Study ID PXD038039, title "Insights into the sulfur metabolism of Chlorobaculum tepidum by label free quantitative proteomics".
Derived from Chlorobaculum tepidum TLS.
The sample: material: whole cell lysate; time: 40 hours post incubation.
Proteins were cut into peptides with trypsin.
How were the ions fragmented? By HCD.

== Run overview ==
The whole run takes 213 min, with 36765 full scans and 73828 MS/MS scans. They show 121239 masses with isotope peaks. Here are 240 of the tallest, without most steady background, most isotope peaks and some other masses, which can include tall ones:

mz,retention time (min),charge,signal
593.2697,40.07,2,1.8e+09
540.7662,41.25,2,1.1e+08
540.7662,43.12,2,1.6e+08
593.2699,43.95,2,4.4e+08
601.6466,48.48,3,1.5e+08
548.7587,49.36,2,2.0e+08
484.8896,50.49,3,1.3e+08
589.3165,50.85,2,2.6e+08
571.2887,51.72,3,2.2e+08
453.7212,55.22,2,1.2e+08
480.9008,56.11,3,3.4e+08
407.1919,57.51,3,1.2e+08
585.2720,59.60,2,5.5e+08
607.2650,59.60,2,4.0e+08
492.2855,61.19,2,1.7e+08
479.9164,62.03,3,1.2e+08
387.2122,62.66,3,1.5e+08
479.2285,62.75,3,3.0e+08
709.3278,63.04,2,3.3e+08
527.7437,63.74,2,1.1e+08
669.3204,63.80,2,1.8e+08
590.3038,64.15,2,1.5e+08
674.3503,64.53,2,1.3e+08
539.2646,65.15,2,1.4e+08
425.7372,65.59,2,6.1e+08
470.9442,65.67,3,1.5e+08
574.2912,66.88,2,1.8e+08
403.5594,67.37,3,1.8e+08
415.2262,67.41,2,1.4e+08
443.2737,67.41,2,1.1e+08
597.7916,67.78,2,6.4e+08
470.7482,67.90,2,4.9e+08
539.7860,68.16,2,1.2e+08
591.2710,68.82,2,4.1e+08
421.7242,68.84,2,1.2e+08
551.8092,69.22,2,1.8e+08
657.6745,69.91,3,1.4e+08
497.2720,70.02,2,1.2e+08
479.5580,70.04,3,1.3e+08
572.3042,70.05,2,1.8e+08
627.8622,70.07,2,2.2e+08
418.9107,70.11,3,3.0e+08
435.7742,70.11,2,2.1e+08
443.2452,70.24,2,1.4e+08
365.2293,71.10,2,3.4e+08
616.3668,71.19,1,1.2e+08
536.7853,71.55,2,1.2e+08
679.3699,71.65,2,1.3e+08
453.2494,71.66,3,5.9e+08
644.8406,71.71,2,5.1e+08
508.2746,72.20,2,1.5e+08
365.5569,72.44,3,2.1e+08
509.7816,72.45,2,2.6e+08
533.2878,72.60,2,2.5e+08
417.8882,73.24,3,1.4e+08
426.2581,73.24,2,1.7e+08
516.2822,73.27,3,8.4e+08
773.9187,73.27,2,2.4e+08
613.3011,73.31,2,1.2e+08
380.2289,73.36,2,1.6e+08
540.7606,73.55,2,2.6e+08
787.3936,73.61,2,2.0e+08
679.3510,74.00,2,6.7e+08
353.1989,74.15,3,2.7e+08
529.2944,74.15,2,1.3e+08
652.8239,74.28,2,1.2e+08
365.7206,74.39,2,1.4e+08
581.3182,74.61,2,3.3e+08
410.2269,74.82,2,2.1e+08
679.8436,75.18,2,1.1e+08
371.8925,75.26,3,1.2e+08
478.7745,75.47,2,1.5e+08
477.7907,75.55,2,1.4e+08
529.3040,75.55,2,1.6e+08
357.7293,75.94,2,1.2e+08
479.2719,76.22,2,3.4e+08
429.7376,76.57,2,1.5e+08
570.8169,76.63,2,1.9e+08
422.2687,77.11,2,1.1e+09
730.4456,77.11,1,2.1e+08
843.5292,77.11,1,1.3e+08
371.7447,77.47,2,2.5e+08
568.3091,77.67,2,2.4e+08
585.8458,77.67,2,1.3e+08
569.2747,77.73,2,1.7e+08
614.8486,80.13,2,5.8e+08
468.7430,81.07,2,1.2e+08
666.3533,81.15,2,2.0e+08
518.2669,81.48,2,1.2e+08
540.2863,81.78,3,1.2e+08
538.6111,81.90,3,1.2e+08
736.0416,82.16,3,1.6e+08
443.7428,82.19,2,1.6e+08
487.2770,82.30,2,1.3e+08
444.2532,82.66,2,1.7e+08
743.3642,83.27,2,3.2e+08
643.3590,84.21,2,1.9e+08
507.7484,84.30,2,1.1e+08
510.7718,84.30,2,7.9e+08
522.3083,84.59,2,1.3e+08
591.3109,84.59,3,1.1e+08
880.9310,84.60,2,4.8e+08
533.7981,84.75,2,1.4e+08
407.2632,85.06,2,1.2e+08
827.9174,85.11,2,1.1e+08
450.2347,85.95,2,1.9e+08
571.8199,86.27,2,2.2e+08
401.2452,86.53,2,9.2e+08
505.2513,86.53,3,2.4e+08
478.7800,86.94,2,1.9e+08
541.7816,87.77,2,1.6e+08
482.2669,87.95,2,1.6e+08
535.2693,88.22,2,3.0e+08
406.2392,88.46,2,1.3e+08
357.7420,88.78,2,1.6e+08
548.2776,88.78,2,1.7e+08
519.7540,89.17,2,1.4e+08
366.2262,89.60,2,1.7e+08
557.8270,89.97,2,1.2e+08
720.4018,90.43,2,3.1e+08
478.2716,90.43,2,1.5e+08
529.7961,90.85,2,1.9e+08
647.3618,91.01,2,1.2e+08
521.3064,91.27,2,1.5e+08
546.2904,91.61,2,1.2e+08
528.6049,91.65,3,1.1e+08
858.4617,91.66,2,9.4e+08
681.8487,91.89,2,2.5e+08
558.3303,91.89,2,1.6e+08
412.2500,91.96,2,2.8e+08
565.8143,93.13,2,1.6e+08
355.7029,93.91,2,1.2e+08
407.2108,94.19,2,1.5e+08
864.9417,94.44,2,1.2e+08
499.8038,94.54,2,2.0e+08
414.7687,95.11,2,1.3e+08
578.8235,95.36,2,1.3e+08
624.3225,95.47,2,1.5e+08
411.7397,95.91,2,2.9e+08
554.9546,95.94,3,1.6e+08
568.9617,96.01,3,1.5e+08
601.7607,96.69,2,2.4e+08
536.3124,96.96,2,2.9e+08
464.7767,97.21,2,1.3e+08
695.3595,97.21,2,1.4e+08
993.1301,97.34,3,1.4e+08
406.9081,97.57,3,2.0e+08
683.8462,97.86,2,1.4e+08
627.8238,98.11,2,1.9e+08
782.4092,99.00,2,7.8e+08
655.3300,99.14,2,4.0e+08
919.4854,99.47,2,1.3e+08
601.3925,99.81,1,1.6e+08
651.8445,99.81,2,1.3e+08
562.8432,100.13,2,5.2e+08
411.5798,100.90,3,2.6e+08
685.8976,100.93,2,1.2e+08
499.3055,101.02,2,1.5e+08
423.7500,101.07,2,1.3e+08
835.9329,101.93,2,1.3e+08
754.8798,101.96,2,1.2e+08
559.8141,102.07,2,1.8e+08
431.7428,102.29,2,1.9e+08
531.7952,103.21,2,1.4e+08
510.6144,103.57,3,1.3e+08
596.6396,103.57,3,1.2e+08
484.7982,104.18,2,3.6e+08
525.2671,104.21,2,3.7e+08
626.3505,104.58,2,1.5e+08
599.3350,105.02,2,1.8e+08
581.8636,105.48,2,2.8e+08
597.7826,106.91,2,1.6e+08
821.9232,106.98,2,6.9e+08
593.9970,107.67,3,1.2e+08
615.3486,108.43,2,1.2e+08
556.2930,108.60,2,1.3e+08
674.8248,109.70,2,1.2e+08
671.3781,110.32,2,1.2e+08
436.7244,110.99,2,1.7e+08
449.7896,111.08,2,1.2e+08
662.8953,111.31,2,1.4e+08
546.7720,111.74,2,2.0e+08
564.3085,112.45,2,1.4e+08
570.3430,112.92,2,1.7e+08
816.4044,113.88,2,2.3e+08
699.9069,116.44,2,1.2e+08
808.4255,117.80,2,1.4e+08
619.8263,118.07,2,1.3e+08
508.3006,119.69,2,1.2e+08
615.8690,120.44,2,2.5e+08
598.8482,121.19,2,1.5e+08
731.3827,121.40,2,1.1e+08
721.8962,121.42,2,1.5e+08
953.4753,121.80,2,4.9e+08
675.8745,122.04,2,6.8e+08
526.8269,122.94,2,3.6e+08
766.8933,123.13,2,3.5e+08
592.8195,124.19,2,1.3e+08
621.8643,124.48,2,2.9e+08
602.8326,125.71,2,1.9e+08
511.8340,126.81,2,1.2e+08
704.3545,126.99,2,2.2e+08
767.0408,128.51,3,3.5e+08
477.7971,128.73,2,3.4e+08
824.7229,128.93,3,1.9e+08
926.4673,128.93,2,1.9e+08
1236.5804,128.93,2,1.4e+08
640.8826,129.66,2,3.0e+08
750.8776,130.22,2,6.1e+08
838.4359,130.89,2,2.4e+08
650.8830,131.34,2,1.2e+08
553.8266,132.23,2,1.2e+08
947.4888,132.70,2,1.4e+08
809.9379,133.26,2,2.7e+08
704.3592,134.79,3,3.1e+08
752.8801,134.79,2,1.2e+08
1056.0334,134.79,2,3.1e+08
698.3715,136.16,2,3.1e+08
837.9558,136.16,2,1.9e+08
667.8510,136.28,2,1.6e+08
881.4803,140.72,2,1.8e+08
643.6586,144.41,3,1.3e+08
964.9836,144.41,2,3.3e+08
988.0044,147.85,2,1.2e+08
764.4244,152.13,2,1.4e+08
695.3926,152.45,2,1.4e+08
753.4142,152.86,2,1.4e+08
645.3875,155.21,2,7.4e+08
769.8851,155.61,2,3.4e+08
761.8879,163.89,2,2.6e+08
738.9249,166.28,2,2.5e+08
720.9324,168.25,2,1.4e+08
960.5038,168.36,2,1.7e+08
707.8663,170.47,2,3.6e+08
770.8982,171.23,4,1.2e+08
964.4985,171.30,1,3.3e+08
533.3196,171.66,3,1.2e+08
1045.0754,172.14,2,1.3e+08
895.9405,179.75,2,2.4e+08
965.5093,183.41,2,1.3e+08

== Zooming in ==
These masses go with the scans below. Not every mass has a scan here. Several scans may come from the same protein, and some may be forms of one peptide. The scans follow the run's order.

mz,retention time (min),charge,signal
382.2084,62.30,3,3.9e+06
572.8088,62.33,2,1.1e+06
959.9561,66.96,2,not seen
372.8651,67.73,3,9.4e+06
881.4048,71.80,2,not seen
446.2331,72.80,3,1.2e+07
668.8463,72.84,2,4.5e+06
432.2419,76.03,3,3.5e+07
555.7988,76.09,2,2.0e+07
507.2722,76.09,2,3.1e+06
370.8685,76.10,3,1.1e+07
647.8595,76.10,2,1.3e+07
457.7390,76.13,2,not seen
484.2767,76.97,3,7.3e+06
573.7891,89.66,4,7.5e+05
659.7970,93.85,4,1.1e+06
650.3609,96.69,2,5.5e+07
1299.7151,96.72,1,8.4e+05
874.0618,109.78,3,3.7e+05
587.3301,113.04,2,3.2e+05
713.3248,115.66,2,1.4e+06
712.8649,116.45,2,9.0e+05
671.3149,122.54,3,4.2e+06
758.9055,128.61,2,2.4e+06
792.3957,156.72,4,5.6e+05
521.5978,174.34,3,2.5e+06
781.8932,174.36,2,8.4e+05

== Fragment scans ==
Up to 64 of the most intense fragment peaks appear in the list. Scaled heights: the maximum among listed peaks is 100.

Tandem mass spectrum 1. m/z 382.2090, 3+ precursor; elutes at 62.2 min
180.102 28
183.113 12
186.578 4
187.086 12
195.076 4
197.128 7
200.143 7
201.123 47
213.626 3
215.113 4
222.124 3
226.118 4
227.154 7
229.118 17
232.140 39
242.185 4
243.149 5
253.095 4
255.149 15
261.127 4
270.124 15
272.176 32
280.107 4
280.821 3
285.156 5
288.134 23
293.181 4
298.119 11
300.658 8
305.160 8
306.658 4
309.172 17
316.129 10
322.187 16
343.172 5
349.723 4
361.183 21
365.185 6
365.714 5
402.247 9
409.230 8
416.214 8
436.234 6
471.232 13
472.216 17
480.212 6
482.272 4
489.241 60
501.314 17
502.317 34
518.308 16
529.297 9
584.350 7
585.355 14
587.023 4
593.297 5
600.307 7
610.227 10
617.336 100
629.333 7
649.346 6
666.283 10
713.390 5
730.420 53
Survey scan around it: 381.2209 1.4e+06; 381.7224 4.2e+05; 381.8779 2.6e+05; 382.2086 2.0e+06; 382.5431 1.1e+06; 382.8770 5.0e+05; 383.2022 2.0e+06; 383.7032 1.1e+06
Top candidate: VEWIKQEGR (prob. 0.99)
From: Glutamate synthase, small subunit (gltD-2, Q8KFC5)
Identified fragments: 232.140 y2, 361.183 y3, 489.241 y4, 617.336 y5, 309.172 y5^2, 730.420 y6, 365.714 y6^2, 229.118 b2, 215.113 y2-17, 343.172 y3-18, 471.232 y4-18, 472.216 y4-17, 600.307 y5-17, 300.658 y5-17^2, 713.390 y6-17, 201.123 a2, 242.185 int. IK, 288.134 int. EW-28, 298.119 int. EW-18, 316.129 int. EW

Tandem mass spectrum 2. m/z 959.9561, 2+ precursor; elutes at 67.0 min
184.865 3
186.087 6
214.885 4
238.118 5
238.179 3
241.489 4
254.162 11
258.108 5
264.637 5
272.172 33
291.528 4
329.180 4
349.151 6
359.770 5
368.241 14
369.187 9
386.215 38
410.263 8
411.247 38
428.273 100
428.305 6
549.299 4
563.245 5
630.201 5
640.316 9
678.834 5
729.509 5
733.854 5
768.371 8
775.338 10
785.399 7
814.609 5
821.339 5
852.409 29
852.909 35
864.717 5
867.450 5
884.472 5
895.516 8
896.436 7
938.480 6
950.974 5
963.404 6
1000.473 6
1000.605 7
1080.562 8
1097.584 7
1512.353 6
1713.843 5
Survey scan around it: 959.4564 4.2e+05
Top candidate: VDYGQEEAAAVQGGDPRR isolated at M+1 (prob. 0.90)
From: Glutamate synthase, small subunit (gltD-2, Q8KFC5)
Identified fragments: 428.273 y3, 785.399 y7, 884.472 y8, 1097.584 y11, 549.299 y11^2, 852.409 y16^2, 563.245 b5, 821.339 b7, 963.404 b9, 410.263 y3-18, 411.247 y3-17, 640.316 y6-17, 768.371 y7-17, 867.450 y8-17, 938.480 y9-17, 1080.562 y11-17, 733.854 y14-17^2, 186.087 int. GQ, 254.162 int. PR, 258.108 int. QE, 349.151 int. YGQ, 369.187 int. DPR, 852.909 y16^2+i

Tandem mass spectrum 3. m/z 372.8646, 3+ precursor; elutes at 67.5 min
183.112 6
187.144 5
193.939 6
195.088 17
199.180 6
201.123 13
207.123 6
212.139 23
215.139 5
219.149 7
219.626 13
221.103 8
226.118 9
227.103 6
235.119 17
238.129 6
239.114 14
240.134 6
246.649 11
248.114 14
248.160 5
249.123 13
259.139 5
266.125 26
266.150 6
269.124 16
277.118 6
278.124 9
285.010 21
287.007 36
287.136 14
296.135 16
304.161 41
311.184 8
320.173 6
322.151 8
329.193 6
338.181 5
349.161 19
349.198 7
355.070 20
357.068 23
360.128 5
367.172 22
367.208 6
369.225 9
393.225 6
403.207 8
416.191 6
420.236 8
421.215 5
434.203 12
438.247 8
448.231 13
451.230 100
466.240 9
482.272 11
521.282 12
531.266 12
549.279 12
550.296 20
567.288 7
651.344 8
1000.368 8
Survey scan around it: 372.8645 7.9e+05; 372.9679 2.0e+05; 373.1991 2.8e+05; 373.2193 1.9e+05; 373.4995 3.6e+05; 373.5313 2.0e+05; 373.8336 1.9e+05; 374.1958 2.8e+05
Top candidate: AGHTVTVFER (prob. 0.99)
From: Glutamate synthase, small subunit (gltD-2, Q8KFC5)
Identified fragments: 304.161 y2, 451.230 y3, 226.118 y3^2, 550.296 y4, 651.344 y5, 266.125 b3, 367.172 b4, 466.240 b5, 567.288 b6, 287.136 y2-17, 434.203 y3-17, 248.114 b3-18, 349.161 b4-18, 448.231 b5-18, 549.279 b6-18, 238.129 a3, 438.247 a5, 183.112 int. TV-18, 195.088 int. GH, 201.123 int. TV, 221.103 int. HT-18, 239.114 int. HT, 249.123 int. FE-28, 277.118 int. FE, 278.124 int. GHT-18, 296.135 int. GHT, 320.173 int. HTV-18, 338.181 int. HTV

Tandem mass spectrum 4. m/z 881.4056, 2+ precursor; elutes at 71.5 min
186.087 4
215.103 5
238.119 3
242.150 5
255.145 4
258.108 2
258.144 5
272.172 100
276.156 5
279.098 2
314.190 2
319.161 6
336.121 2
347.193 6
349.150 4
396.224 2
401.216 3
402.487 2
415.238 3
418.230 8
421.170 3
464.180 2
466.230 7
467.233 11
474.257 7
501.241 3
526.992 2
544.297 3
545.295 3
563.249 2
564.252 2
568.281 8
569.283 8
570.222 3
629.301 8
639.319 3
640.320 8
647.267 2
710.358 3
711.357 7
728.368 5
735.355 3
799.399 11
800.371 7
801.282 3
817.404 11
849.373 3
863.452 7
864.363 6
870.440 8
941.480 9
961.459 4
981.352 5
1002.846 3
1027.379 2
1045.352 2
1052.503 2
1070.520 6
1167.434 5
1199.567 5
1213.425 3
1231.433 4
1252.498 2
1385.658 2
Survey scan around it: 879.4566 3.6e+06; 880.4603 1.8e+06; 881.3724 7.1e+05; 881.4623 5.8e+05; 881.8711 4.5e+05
Top candidate: VDYGQEEAAAVQGGDPR (prob. 0.99)
From: Glutamate synthase, small subunit (gltD-2, Q8KFC5)
Identified fragments: 272.172 y2, 501.241 y5, 629.301 y6, 728.368 y7, 799.399 y8, 870.440 y9, 941.480 y10, 1070.520 y11, 1199.567 y12, 215.103 b2, 563.249 b5, 255.145 y2-17, 710.358 y7-18, 1052.503 y11-18, 186.087 int. GQ, 242.150 int. AAV, 258.108 int. QE, 279.098 int. DY, 336.121 int. DYG, 349.150 int. YGQ, 464.180 int. DYGQ
Probable co-eluting peptide: GM[+15.9949]TDGGHEEDWIAAEK (2+, m/z 881.37): 276.156 y2, 347.193 y3, 418.230 y4, 801.282 b8, 961.459 y8, 1045.352 b10, 1231.433 b11

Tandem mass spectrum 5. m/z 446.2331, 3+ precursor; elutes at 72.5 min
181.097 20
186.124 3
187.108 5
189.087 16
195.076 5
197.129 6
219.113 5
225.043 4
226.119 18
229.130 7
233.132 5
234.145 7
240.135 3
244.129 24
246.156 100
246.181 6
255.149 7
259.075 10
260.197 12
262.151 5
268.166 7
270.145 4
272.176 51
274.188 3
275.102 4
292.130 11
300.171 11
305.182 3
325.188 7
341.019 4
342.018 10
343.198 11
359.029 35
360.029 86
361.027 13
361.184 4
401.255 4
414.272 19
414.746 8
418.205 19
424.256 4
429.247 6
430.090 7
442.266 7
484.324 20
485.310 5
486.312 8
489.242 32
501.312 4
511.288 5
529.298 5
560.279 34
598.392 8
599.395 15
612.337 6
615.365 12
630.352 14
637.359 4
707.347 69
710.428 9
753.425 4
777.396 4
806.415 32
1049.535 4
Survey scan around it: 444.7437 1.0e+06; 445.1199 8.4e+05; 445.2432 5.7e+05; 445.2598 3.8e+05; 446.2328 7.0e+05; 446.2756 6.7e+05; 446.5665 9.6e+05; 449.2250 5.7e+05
Top candidate: TSVDKVFAAGDAR (prob. 0.99)
From: Glutamate synthase, small subunit (gltD-2, Q8KFC5)
Identified fragments: 246.156 y2, 361.184 y3, 181.097 y3^2, 418.205 y4, 489.242 y5, 560.279 y6, 707.347 y7, 806.415 y8, 1049.535 y10, 189.087 b2, 630.352 b6, 229.130 y2-17, 270.145 b3-18, 612.337 b6-18, 343.198 int. VDK, 442.266 int. VDKV

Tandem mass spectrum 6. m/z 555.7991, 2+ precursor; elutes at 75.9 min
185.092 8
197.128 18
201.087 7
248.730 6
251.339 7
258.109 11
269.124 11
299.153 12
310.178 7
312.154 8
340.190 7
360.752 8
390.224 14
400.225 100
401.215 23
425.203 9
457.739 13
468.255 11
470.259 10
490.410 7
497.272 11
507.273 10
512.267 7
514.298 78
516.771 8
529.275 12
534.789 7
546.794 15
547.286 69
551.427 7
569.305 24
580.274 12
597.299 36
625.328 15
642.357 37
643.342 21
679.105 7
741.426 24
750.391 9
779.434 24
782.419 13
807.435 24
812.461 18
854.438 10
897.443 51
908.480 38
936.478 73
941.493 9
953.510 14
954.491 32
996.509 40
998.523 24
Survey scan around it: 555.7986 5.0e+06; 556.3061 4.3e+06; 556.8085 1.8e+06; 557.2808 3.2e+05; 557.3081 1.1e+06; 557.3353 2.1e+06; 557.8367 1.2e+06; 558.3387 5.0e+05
Top candidate: PVDREPLER (prob. 0.99)
From: Glutamate synthase, small subunit (gltD-2, Q8KFC5)
Identified fragments: 514.298 y4, 643.342 y5, 400.225 y6^2, 457.739 y7^2, 507.273 y8^2, 197.128 b2, 312.154 b3, 468.255 b4, 597.299 b5, 299.153 b5^2, 807.435 b7, 936.478 b8, 497.272 y4-17, 625.328 y5-18, 782.419 y6-17, 897.443 y7-17, 996.509 y8-17, 580.274 b5-17, 569.305 a5, 908.480 a8, 546.794 precursor-18^2, 547.286 precursor-17^2

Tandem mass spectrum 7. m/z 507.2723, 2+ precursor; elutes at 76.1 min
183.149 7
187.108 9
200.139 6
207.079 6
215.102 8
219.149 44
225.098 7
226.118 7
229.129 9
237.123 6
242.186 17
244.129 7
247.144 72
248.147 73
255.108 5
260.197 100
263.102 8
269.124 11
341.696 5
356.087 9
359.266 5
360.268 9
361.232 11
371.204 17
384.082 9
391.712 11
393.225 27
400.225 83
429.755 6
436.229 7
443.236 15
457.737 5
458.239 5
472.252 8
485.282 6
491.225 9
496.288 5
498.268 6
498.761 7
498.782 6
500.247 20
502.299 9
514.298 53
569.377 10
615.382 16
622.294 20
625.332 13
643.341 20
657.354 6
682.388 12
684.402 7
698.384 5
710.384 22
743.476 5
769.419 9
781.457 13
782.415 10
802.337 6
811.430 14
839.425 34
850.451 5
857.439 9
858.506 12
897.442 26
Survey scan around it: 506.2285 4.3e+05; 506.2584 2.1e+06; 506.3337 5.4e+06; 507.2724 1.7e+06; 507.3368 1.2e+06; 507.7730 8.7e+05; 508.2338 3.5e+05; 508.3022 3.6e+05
Compared with scan 6, the neutral mass is about 97.05 Da lighter. The two peak together, so the shorter may have broken off the longer in the ion source. The peaks in common include that scan's y4, y5, y6^2 and y7^2. Shifted by that mass: scan 6's b3 to 215.102 (b2 here), b4 to 371.204 (b3 here), b5 to 500.247 (b4 here), b7 to 710.384 (b6 here), b8 to 839.425 (b7 here).
Top candidate: VDREPLER (prob. 0.99)
From: Glutamate synthase, small subunit (gltD-2, Q8KFC5)
Identified fragments: 514.298 y4, 643.341 y5, 400.225 y6^2, 457.737 y7^2, 215.102 b2, 371.204 b3, 500.247 b4, 710.384 b6, 839.425 b7, 496.288 y4-18, 625.332 y5-18, 782.415 y6-17, 391.712 y6-17^2, 897.442 y7-17, 187.108 a2, 472.252 a4, 682.388 a6, 811.430 a7, 498.268 precursor-18^2, 498.761 precursor-17^2, 458.239 y7^2+i

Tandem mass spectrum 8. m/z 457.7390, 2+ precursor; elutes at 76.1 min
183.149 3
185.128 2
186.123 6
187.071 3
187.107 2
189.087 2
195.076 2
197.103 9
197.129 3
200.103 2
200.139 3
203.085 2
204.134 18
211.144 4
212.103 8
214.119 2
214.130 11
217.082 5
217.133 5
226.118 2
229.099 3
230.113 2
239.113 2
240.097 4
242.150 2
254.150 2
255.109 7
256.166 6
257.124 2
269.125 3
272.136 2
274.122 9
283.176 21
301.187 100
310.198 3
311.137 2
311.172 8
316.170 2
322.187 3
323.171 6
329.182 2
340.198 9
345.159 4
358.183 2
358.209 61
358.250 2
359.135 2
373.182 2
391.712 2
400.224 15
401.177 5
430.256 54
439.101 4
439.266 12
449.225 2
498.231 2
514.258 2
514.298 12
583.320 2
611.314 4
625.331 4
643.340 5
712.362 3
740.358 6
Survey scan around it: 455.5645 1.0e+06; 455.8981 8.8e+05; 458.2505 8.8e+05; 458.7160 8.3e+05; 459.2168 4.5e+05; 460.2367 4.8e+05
Against scan 7, this peptide measures about 99.07 Da lighter. Recurring here: scan 7's y4, y5 and y6^2. Shifted by that mass: scan 7's b3 to 272.136 (b2 here), b4 to 401.177 (b3 here), b6 to 611.314 (b5 here), b7 to 740.358 (b6 here).
Top candidate: DREPLER (prob. 0.90)
From: Glutamate synthase, small subunit (gltD-2, Q8KFC5)
Identified fragments: 514.298 y4, 643.340 y5, 400.224 y6^2, 272.136 b2, 401.177 b3, 498.231 b4, 611.314 b5, 740.358 b6, 625.331 y5-18, 391.712 y6-17^2, 255.109 b2-17, 373.182 a3, 583.320 a5, 712.362 a6, 449.225 precursor-17^2

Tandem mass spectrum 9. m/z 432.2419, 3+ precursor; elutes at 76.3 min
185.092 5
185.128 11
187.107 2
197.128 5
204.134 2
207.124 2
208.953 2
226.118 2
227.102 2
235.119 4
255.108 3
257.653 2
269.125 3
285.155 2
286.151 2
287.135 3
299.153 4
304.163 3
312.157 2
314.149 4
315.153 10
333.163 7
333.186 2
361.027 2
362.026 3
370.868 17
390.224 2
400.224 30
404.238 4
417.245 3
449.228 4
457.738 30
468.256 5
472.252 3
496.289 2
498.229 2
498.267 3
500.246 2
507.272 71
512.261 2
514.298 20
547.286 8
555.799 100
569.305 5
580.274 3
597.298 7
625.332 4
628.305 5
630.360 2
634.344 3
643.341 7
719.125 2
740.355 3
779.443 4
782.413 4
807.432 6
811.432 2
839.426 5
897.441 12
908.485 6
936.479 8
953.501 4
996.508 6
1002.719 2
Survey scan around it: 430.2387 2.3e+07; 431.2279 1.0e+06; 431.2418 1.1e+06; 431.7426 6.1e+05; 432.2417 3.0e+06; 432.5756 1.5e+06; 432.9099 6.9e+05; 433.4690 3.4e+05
Against scan 6, this peptide measures about 184.12 Da heavier. The peaks in common include scan 6's y4, y5, y6^2, y7^2 and y8^2.
Top candidate: ALPVDREPLER (prob. 0.99)
From: Glutamate synthase, small subunit (gltD-2, Q8KFC5)
Identified fragments: 304.163 y2, 417.245 y3, 514.298 y4, 257.653 y4^2, 643.341 y5, 400.224 y6^2, 457.738 y7^2, 507.272 y8^2, 555.799 y9^2, 370.868 y9^3, 185.128 b2, 286.151 y2-18, 287.135 y2-17, 496.289 y4-18, 625.332 y5-18, 782.413 y6-17, 897.441 y7-17, 449.228 y7-17^2, 996.508 y8-17, 498.267 y8-18^2, 547.286 y9-17^2, 197.128 int. PV, 227.102 int. EP, 312.157 int. PVD, 468.256 int. PVDR, 498.229 int. DREP, 500.246 int. VDRE, 597.298 int. PVDRE

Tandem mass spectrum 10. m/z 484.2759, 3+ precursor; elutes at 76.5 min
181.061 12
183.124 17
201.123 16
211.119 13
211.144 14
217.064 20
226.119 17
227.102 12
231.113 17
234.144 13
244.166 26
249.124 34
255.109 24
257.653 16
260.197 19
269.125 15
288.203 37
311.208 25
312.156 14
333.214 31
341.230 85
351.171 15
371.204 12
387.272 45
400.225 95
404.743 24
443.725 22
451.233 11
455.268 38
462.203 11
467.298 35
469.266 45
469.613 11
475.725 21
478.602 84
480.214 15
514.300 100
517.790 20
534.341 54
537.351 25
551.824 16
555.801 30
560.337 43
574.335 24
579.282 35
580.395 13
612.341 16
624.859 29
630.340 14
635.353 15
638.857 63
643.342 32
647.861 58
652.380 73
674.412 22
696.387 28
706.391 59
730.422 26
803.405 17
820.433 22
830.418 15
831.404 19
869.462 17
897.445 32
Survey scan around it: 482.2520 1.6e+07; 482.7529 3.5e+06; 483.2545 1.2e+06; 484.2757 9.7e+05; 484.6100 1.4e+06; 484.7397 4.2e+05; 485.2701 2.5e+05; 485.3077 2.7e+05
Compared with scan 9, this peptide measures about 156.10 Da heavier. The peaks in common include that scan's y4, y4^2, y5, y6^2 and y9^2. Moved by the same mass: that scan's b2 to 341.230 (b3 here).
Top candidate: RALPVDREPLER (prob. 0.99)
From: Glutamate synthase, small subunit (gltD-2, Q8KFC5)
Identified fragments: 514.300 y4, 257.653 y4^2, 643.342 y5, 400.225 y6^2, 555.801 y9^2, 612.341 y10^2, 647.861 y11^2, 341.230 b3, 537.351 b5, 652.380 b6, 404.743 b7^2, 469.266 b8^2, 517.790 b9^2, 574.335 b10^2, 638.857 b11^2, 897.445 y7-17, 211.119 b2-17, 635.353 b6-17, 630.340 b11-17^2, 478.602 precursor-17^3, 211.144 int. LP, 227.102 int. EP, 312.156 int. PVD, 371.204 int. VDR
Probable co-eluting peptide: M[+15.9949]NGDFVIR (2+, m/z 484.24): 288.203 y2, 387.272 y3, 534.341 y4, 706.391 y6, 820.433 y7

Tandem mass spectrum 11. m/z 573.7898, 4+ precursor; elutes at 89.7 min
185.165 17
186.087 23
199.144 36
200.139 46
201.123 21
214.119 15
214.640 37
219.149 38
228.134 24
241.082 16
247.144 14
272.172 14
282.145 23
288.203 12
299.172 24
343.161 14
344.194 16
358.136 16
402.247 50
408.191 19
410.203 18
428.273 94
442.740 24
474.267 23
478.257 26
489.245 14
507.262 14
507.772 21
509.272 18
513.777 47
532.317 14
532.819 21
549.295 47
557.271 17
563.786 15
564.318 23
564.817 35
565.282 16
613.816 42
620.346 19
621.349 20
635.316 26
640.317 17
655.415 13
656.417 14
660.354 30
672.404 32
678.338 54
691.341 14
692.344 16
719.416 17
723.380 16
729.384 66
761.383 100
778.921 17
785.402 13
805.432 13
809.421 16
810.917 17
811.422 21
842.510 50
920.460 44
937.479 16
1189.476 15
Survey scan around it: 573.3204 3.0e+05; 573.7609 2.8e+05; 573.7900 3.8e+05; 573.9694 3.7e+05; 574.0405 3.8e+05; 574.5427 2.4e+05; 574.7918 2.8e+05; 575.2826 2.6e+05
Top candidate: VFKVDYGQEEAAAVQGGDPRR (prob. 0.99)
From: Glutamate synthase, small subunit (gltD-2, Q8KFC5)
Identified fragments: 428.273 y3, 214.640 y3^2, 785.402 y7, 442.740 y8^2, 478.257 y9^2, 513.777 y10^2, 549.295 y11^2, 613.816 y12^2, 678.338 y13^2, 247.144 b2, 809.421 b7, 937.479 b8, 640.317 y6-17, 920.460 b8-17, 219.149 a2, 214.119 int. AAA, 343.161 int. EAAA, 358.136 int. QGGD
Probable co-eluting peptide: QGLQVLVNM[+15.9949]K (2+, m/z 573.32): 186.087 b2, 299.172 b3, 408.191 y3, 507.262 y4, 620.346 y5, 719.416 y6

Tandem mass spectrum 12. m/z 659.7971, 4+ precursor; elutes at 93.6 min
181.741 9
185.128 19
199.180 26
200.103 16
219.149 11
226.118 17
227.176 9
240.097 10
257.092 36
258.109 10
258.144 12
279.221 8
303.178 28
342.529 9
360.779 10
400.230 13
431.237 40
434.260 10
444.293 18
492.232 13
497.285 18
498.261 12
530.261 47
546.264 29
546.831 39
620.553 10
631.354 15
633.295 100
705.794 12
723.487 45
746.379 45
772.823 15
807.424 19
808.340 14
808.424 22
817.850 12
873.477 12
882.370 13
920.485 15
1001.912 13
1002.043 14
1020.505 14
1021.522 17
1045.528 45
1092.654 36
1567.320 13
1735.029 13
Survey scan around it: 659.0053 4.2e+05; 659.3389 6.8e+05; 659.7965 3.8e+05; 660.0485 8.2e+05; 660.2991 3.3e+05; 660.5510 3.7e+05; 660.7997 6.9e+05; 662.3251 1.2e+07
Top candidate: IKDWNEFHEEM[+15.9949]SAEQLSDQGAR (prob. 0.60) or anything else (prob. 0.40)
From: Glutamate synthase, small subunit (gltD-2, Q8KFC5), if the peptide is right
Identified fragments: 303.178 y3, 431.237 y4, 546.264 y5, 633.295 y6, 746.379 y7, 772.823 b12-18^2, 808.340 b13-18^2

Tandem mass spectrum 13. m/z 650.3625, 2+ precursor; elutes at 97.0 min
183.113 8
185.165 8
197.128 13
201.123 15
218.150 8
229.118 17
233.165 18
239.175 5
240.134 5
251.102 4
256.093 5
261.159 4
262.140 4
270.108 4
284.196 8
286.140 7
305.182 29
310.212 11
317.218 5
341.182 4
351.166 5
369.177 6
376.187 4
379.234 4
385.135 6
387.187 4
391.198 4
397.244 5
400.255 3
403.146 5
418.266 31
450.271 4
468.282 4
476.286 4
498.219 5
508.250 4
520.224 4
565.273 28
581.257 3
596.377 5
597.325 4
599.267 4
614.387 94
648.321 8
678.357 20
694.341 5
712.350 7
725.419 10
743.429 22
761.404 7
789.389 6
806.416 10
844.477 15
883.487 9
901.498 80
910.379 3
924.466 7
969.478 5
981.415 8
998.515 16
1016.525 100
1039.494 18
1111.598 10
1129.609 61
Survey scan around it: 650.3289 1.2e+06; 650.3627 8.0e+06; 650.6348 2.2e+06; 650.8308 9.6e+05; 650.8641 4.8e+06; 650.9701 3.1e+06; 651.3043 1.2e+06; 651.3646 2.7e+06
Top candidate: AVLDGTEPVLSAK (prob. 0.99)
From: Glutamate synthase, small subunit (gltD-2, Q8KFC5)
Identified fragments: 218.150 y2, 305.182 y3, 418.266 y4, 614.387 y6, 743.429 y7, 844.477 y8, 901.498 y9, 1016.525 y10, 1129.609 y11, 284.196 b3, 201.123 y2-17, 400.255 y4-18, 596.377 y6-18, 725.419 y7-18, 883.487 y9-18, 998.515 y10-18, 1111.598 y11-18, 197.128 int. PV, 229.118 int. LD, 286.140 int. LDG, 310.212 int. PVL, 387.187 int. LDGT, 397.244 int. PVLS, 403.146 int. DGTE, 468.282 int. PVLSA

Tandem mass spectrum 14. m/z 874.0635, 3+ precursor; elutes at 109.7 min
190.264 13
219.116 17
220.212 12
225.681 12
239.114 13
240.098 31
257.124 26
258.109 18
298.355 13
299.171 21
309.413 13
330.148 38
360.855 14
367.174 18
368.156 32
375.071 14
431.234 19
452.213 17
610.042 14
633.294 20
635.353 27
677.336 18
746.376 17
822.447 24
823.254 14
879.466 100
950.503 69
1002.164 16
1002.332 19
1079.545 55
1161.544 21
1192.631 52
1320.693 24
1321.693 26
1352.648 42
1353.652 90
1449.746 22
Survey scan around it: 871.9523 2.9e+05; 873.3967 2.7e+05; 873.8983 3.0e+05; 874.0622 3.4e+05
Top candidate: IKDWNEFHEEMSAEQLSDQGAR (prob. 0.60) or anything else (prob. 0.40)
From: Glutamate synthase, small subunit (gltD-2, Q8KFC5), if the peptide is right
Identified fragments: 431.234 y4, 633.294 y6, 746.376 y7, 1161.544 y11
Probable co-eluting peptide: AVQQQLEAGGSFATLAR (2+, m/z 873.96): 299.171 b3, 822.447 y8, 879.466 y9, 950.503 y10, 1079.545 y11, 1192.631 y12, 1320.693 y13

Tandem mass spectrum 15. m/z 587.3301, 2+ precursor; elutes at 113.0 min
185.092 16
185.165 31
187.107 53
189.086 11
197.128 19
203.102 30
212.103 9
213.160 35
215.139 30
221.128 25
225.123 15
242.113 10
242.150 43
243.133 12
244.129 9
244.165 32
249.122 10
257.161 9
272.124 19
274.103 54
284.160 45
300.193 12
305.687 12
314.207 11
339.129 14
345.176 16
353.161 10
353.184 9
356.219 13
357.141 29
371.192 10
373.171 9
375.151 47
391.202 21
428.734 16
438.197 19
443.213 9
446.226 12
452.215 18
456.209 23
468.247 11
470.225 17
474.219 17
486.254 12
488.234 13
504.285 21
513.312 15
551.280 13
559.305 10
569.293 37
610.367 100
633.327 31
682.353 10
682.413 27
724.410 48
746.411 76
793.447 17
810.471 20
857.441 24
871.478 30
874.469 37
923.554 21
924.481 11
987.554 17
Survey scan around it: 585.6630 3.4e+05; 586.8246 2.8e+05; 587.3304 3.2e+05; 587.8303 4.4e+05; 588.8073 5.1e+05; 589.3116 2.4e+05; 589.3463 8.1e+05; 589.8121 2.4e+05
Top candidate: SVIQLEIM[+15.9949]PK (prob. 0.99)
From: Glutamate synthase, small subunit (gltD-2, Q8KFC5)
Identified fragments: 244.165 y2, 391.202 y3, 504.285 y4, 633.327 y5, 746.411 y6, 874.469 y7, 987.554 y8, 187.107 b2, 300.193 b3, 682.413 y6-64, 810.471 y7-64, 857.441 y7-17, 428.734 y7-18^2, 923.554 y8-64, 353.184 int. QLE-18, 356.219 int. LEI, 371.192 int. QLE

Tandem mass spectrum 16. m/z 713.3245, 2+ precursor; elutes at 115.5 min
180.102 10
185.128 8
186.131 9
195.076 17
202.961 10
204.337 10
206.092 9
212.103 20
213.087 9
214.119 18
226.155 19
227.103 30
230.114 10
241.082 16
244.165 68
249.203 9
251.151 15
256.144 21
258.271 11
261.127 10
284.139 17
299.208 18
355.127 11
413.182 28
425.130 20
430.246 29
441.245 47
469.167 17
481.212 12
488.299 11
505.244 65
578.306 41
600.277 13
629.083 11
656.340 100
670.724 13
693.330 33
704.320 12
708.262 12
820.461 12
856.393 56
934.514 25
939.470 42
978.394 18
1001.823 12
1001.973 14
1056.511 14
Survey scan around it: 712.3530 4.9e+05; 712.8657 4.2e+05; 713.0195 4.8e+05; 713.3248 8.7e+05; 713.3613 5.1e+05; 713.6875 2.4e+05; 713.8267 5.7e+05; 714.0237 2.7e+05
Top candidate: QEDNPWPEWPK (prob. 0.90)
From: Glutamate synthase, small subunit (gltD-2, Q8KFC5)
Identified fragments: 244.165 y2, 430.246 y3, 656.340 y5, 939.470 y7, 226.155 y2-18, 241.082 b2-17, 355.127 b3-18, 469.167 b4-18, 978.394 b8-18, 230.114 a2, 704.320 precursor-18^2, 413.182 int. WPE
Probable co-eluting peptide: IGVVHGSGIGGM[+15.9949]TVYDQQFR (3+, m/z 713.02): 578.306 y4, 693.330 y5, 856.393 y6, 934.514 b11, 1056.511 y8

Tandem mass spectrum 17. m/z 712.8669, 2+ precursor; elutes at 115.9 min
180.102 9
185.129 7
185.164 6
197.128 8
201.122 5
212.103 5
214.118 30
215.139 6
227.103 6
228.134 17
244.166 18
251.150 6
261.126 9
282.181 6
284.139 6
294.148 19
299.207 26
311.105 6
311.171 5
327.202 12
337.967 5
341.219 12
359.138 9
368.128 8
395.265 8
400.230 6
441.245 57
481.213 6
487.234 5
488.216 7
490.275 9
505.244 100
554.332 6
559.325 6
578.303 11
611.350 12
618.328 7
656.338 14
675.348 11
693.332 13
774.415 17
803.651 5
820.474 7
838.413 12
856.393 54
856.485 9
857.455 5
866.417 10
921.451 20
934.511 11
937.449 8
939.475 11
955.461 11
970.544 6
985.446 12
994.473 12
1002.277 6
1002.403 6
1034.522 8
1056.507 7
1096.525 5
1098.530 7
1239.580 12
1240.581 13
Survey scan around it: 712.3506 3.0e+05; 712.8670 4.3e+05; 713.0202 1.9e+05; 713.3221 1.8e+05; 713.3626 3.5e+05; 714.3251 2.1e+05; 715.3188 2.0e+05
Top candidate: VGGLLM[+15.9949]YGIPNM[+15.9949]K (prob. 0.99)
From: Glutamate synthase, small subunit (gltD-2, Q8KFC5)
Identified fragments: 294.148 y2, 505.244 y4, 618.328 y5, 675.348 y6, 838.413 y7, 985.446 y8, 1098.530 y9, 214.118 b3, 327.202 b4, 441.245 y4-64, 487.234 y4-18, 488.216 y4-17, 554.332 y5-64, 611.350 y6-64, 774.415 y7-64, 921.451 y8-64, 299.207 a4, 228.134 int. GGL, 341.219 int. GGLL, 359.138 int. PNM[+15.9949], 368.128 int. M[+15.9949]YG, 481.213 int. LM[+15.9949]YG
Probable co-eluting peptide: IGVVHGSGIGGM[+15.9949]TVYDQQFR (3+, m/z 713.02): 578.303 y4, 693.332 y5, 856.393 y6, 934.511 b11, 955.461 y7, 1056.507 y8

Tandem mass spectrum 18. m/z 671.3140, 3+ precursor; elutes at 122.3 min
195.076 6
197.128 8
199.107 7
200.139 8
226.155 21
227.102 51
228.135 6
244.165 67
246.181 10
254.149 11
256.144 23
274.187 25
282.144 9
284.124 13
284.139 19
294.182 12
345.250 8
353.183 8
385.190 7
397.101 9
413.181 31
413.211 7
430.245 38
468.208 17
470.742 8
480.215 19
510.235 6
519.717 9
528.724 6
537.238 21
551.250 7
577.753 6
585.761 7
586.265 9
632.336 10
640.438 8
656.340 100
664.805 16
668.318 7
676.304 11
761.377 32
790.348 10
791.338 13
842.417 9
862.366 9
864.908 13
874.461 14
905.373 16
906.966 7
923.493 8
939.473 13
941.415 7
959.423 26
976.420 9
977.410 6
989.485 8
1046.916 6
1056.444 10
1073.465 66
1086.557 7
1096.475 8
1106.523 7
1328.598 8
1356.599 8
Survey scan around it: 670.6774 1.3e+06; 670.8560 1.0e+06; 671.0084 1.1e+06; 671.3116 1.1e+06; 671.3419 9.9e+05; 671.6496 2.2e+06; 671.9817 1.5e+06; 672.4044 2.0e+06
Against scan 16, the neutral mass is about 586.29 Da heavier. The peaks in common include that scan's y2, y3, y5 and y7.
Top candidate: PADFRQEDNPWPEWPK (prob. 0.90)
From: Glutamate synthase, small subunit (gltD-2, Q8KFC5)
Identified fragments: 244.165 y2, 430.245 y3, 656.340 y5, 842.417 y6, 939.473 y7, 864.908 y13^2, 284.124 b3, 959.423 b8, 480.215 b8^2, 1073.465 b9, 537.238 b9^2, 585.761 b10^2, 1356.599 b11, 226.155 y2-18, 413.181 b4-18, 941.415 b8-18, 1056.444 b9-17, 528.724 b9-17^2, 1328.598 a11, 199.107 int. PE-28, 227.102 int. PE, 256.144 int. PW-28, 284.139 int. PW, 510.235 int. PWPE, 586.265 b10^2+i

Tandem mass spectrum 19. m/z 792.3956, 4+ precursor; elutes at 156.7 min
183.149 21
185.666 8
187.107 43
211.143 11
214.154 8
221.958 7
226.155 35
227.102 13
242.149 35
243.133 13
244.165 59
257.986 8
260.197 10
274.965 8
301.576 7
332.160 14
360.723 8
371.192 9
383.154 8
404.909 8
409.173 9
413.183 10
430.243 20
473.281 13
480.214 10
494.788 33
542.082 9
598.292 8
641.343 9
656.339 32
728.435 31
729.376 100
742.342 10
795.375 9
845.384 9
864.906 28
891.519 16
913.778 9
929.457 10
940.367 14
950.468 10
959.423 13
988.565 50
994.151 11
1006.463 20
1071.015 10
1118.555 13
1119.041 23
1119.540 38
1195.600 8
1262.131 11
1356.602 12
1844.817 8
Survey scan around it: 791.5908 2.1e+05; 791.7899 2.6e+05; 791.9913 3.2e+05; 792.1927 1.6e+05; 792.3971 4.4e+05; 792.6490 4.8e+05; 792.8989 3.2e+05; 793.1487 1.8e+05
Compared with scan 18, the neutral mass is about 1154.63 Da heavier. Shared peaks include that scan's y2, y3, y5 and y13^2.
Top candidate: SVIQLEIM[+15.9949]PKPADFRQEDNPWPEWPK (prob. 0.90)
From: Glutamate synthase, small subunit (gltD-2, Q8KFC5)
Identified fragments: 244.165 y2, 430.243 y3, 656.339 y5, 864.906 y13^2, 1006.463 y16^2, 1119.041 y18^2, 795.375 y19^3, 913.778 y22^3, 994.151 y24^3, 187.107 b2, 226.155 y2-18, 371.192 int. QLE, 413.183 int. WPE, 1119.540 y18^2+i

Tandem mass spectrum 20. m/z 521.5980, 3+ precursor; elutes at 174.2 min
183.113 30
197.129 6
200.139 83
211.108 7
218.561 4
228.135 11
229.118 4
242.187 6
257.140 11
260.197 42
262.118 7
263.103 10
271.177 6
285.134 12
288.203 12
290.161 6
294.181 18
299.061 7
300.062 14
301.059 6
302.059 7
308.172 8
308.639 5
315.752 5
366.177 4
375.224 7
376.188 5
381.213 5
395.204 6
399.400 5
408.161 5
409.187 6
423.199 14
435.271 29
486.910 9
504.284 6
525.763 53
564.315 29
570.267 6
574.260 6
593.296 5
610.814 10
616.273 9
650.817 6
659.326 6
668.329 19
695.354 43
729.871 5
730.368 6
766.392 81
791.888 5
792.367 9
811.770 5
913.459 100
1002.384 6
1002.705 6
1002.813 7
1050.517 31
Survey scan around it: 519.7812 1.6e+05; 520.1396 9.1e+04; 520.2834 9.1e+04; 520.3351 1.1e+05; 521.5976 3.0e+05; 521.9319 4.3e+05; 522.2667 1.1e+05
Top candidate: NLDGIHFAMEFLR (prob. 0.99)
From: Glutamate synthase, small subunit (gltD-2, Q8KFC5)
Identified fragments: 288.203 y2, 435.271 y3, 564.315 y4, 695.354 y5, 766.392 y6, 913.459 y7, 1050.517 y8, 525.763 y8^2, 610.814 y10^2, 668.329 y11^2, 228.135 b2, 271.177 y2-17, 659.326 y11-18^2, 211.108 b2-17, 200.139 a2, 229.118 int. LD, 257.140 int. HF-28, 285.134 int. HF, 308.172 int. GIH, 408.161 int. MEF, 423.199 int. DGIH

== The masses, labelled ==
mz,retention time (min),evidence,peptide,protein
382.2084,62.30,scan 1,VEWIKQEGR,gltD-2
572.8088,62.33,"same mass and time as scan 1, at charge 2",VEWIKQEGR,gltD-2
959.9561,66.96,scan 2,VDYGQEEAAAVQGGDPRR isolated at M+1,gltD-2
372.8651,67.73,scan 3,AGHTVTVFER,gltD-2
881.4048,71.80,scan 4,VDYGQEEAAAVQGGDPR,gltD-2
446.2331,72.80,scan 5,TSVDKVFAAGDAR,gltD-2
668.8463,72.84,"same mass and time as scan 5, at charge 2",TSVDKVFAAGDAR,gltD-2
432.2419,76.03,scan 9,ALPVDREPLER,gltD-2
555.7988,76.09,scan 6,PVDREPLER,gltD-2
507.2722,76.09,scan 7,VDREPLER,gltD-2
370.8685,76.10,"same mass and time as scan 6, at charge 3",PVDREPLER,gltD-2
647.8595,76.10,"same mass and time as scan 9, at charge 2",ALPVDREPLER,gltD-2
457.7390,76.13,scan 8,DREPLER,gltD-2
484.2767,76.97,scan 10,RALPVDREPLER,gltD-2
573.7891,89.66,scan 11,VFKVDYGQEEAAAVQGGDPRR,gltD-2
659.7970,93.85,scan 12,IKDWNEFHEEM[+15.9949]SAEQLSDQGAR (uncertain),"gltD-2, if the peptide is right"
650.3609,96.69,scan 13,AVLDGTEPVLSAK,gltD-2
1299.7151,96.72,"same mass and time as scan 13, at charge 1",AVLDGTEPVLSAK,gltD-2
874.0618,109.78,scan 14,IKDWNEFHEEMSAEQLSDQGAR (uncertain),"gltD-2, if the peptide is right"
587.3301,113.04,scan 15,SVIQLEIM[+15.9949]PK,gltD-2
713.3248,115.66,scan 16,QEDNPWPEWPK,gltD-2
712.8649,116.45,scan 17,VGGLLM[+15.9949]YGIPNM[+15.9949]K,gltD-2
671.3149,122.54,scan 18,PADFRQEDNPWPEWPK,gltD-2
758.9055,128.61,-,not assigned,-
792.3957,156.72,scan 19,SVIQLEIM[+15.9949]PKPADFRQEDNPWPEWPK,gltD-2
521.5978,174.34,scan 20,NLDGIHFAMEFLR,gltD-2
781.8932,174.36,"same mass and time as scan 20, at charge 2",NLDGIHFAMEFLR,gltD-2

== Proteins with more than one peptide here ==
- Scans 1, 2, 3, 4, 5, 6, 7, 8, 9, 10, 11, 13, 15, 16, 17, 18, 19 and 20: 18 peptides of Glutamate synthase, small subunit (gltD-2, Q8KFC5). These scans cover residues 12-23, 174-183, 187-199, 260-272, 277-289, 316-362, 385-393 and 447-459 of its 490 residues. Scans 12 and 14 may belong here too.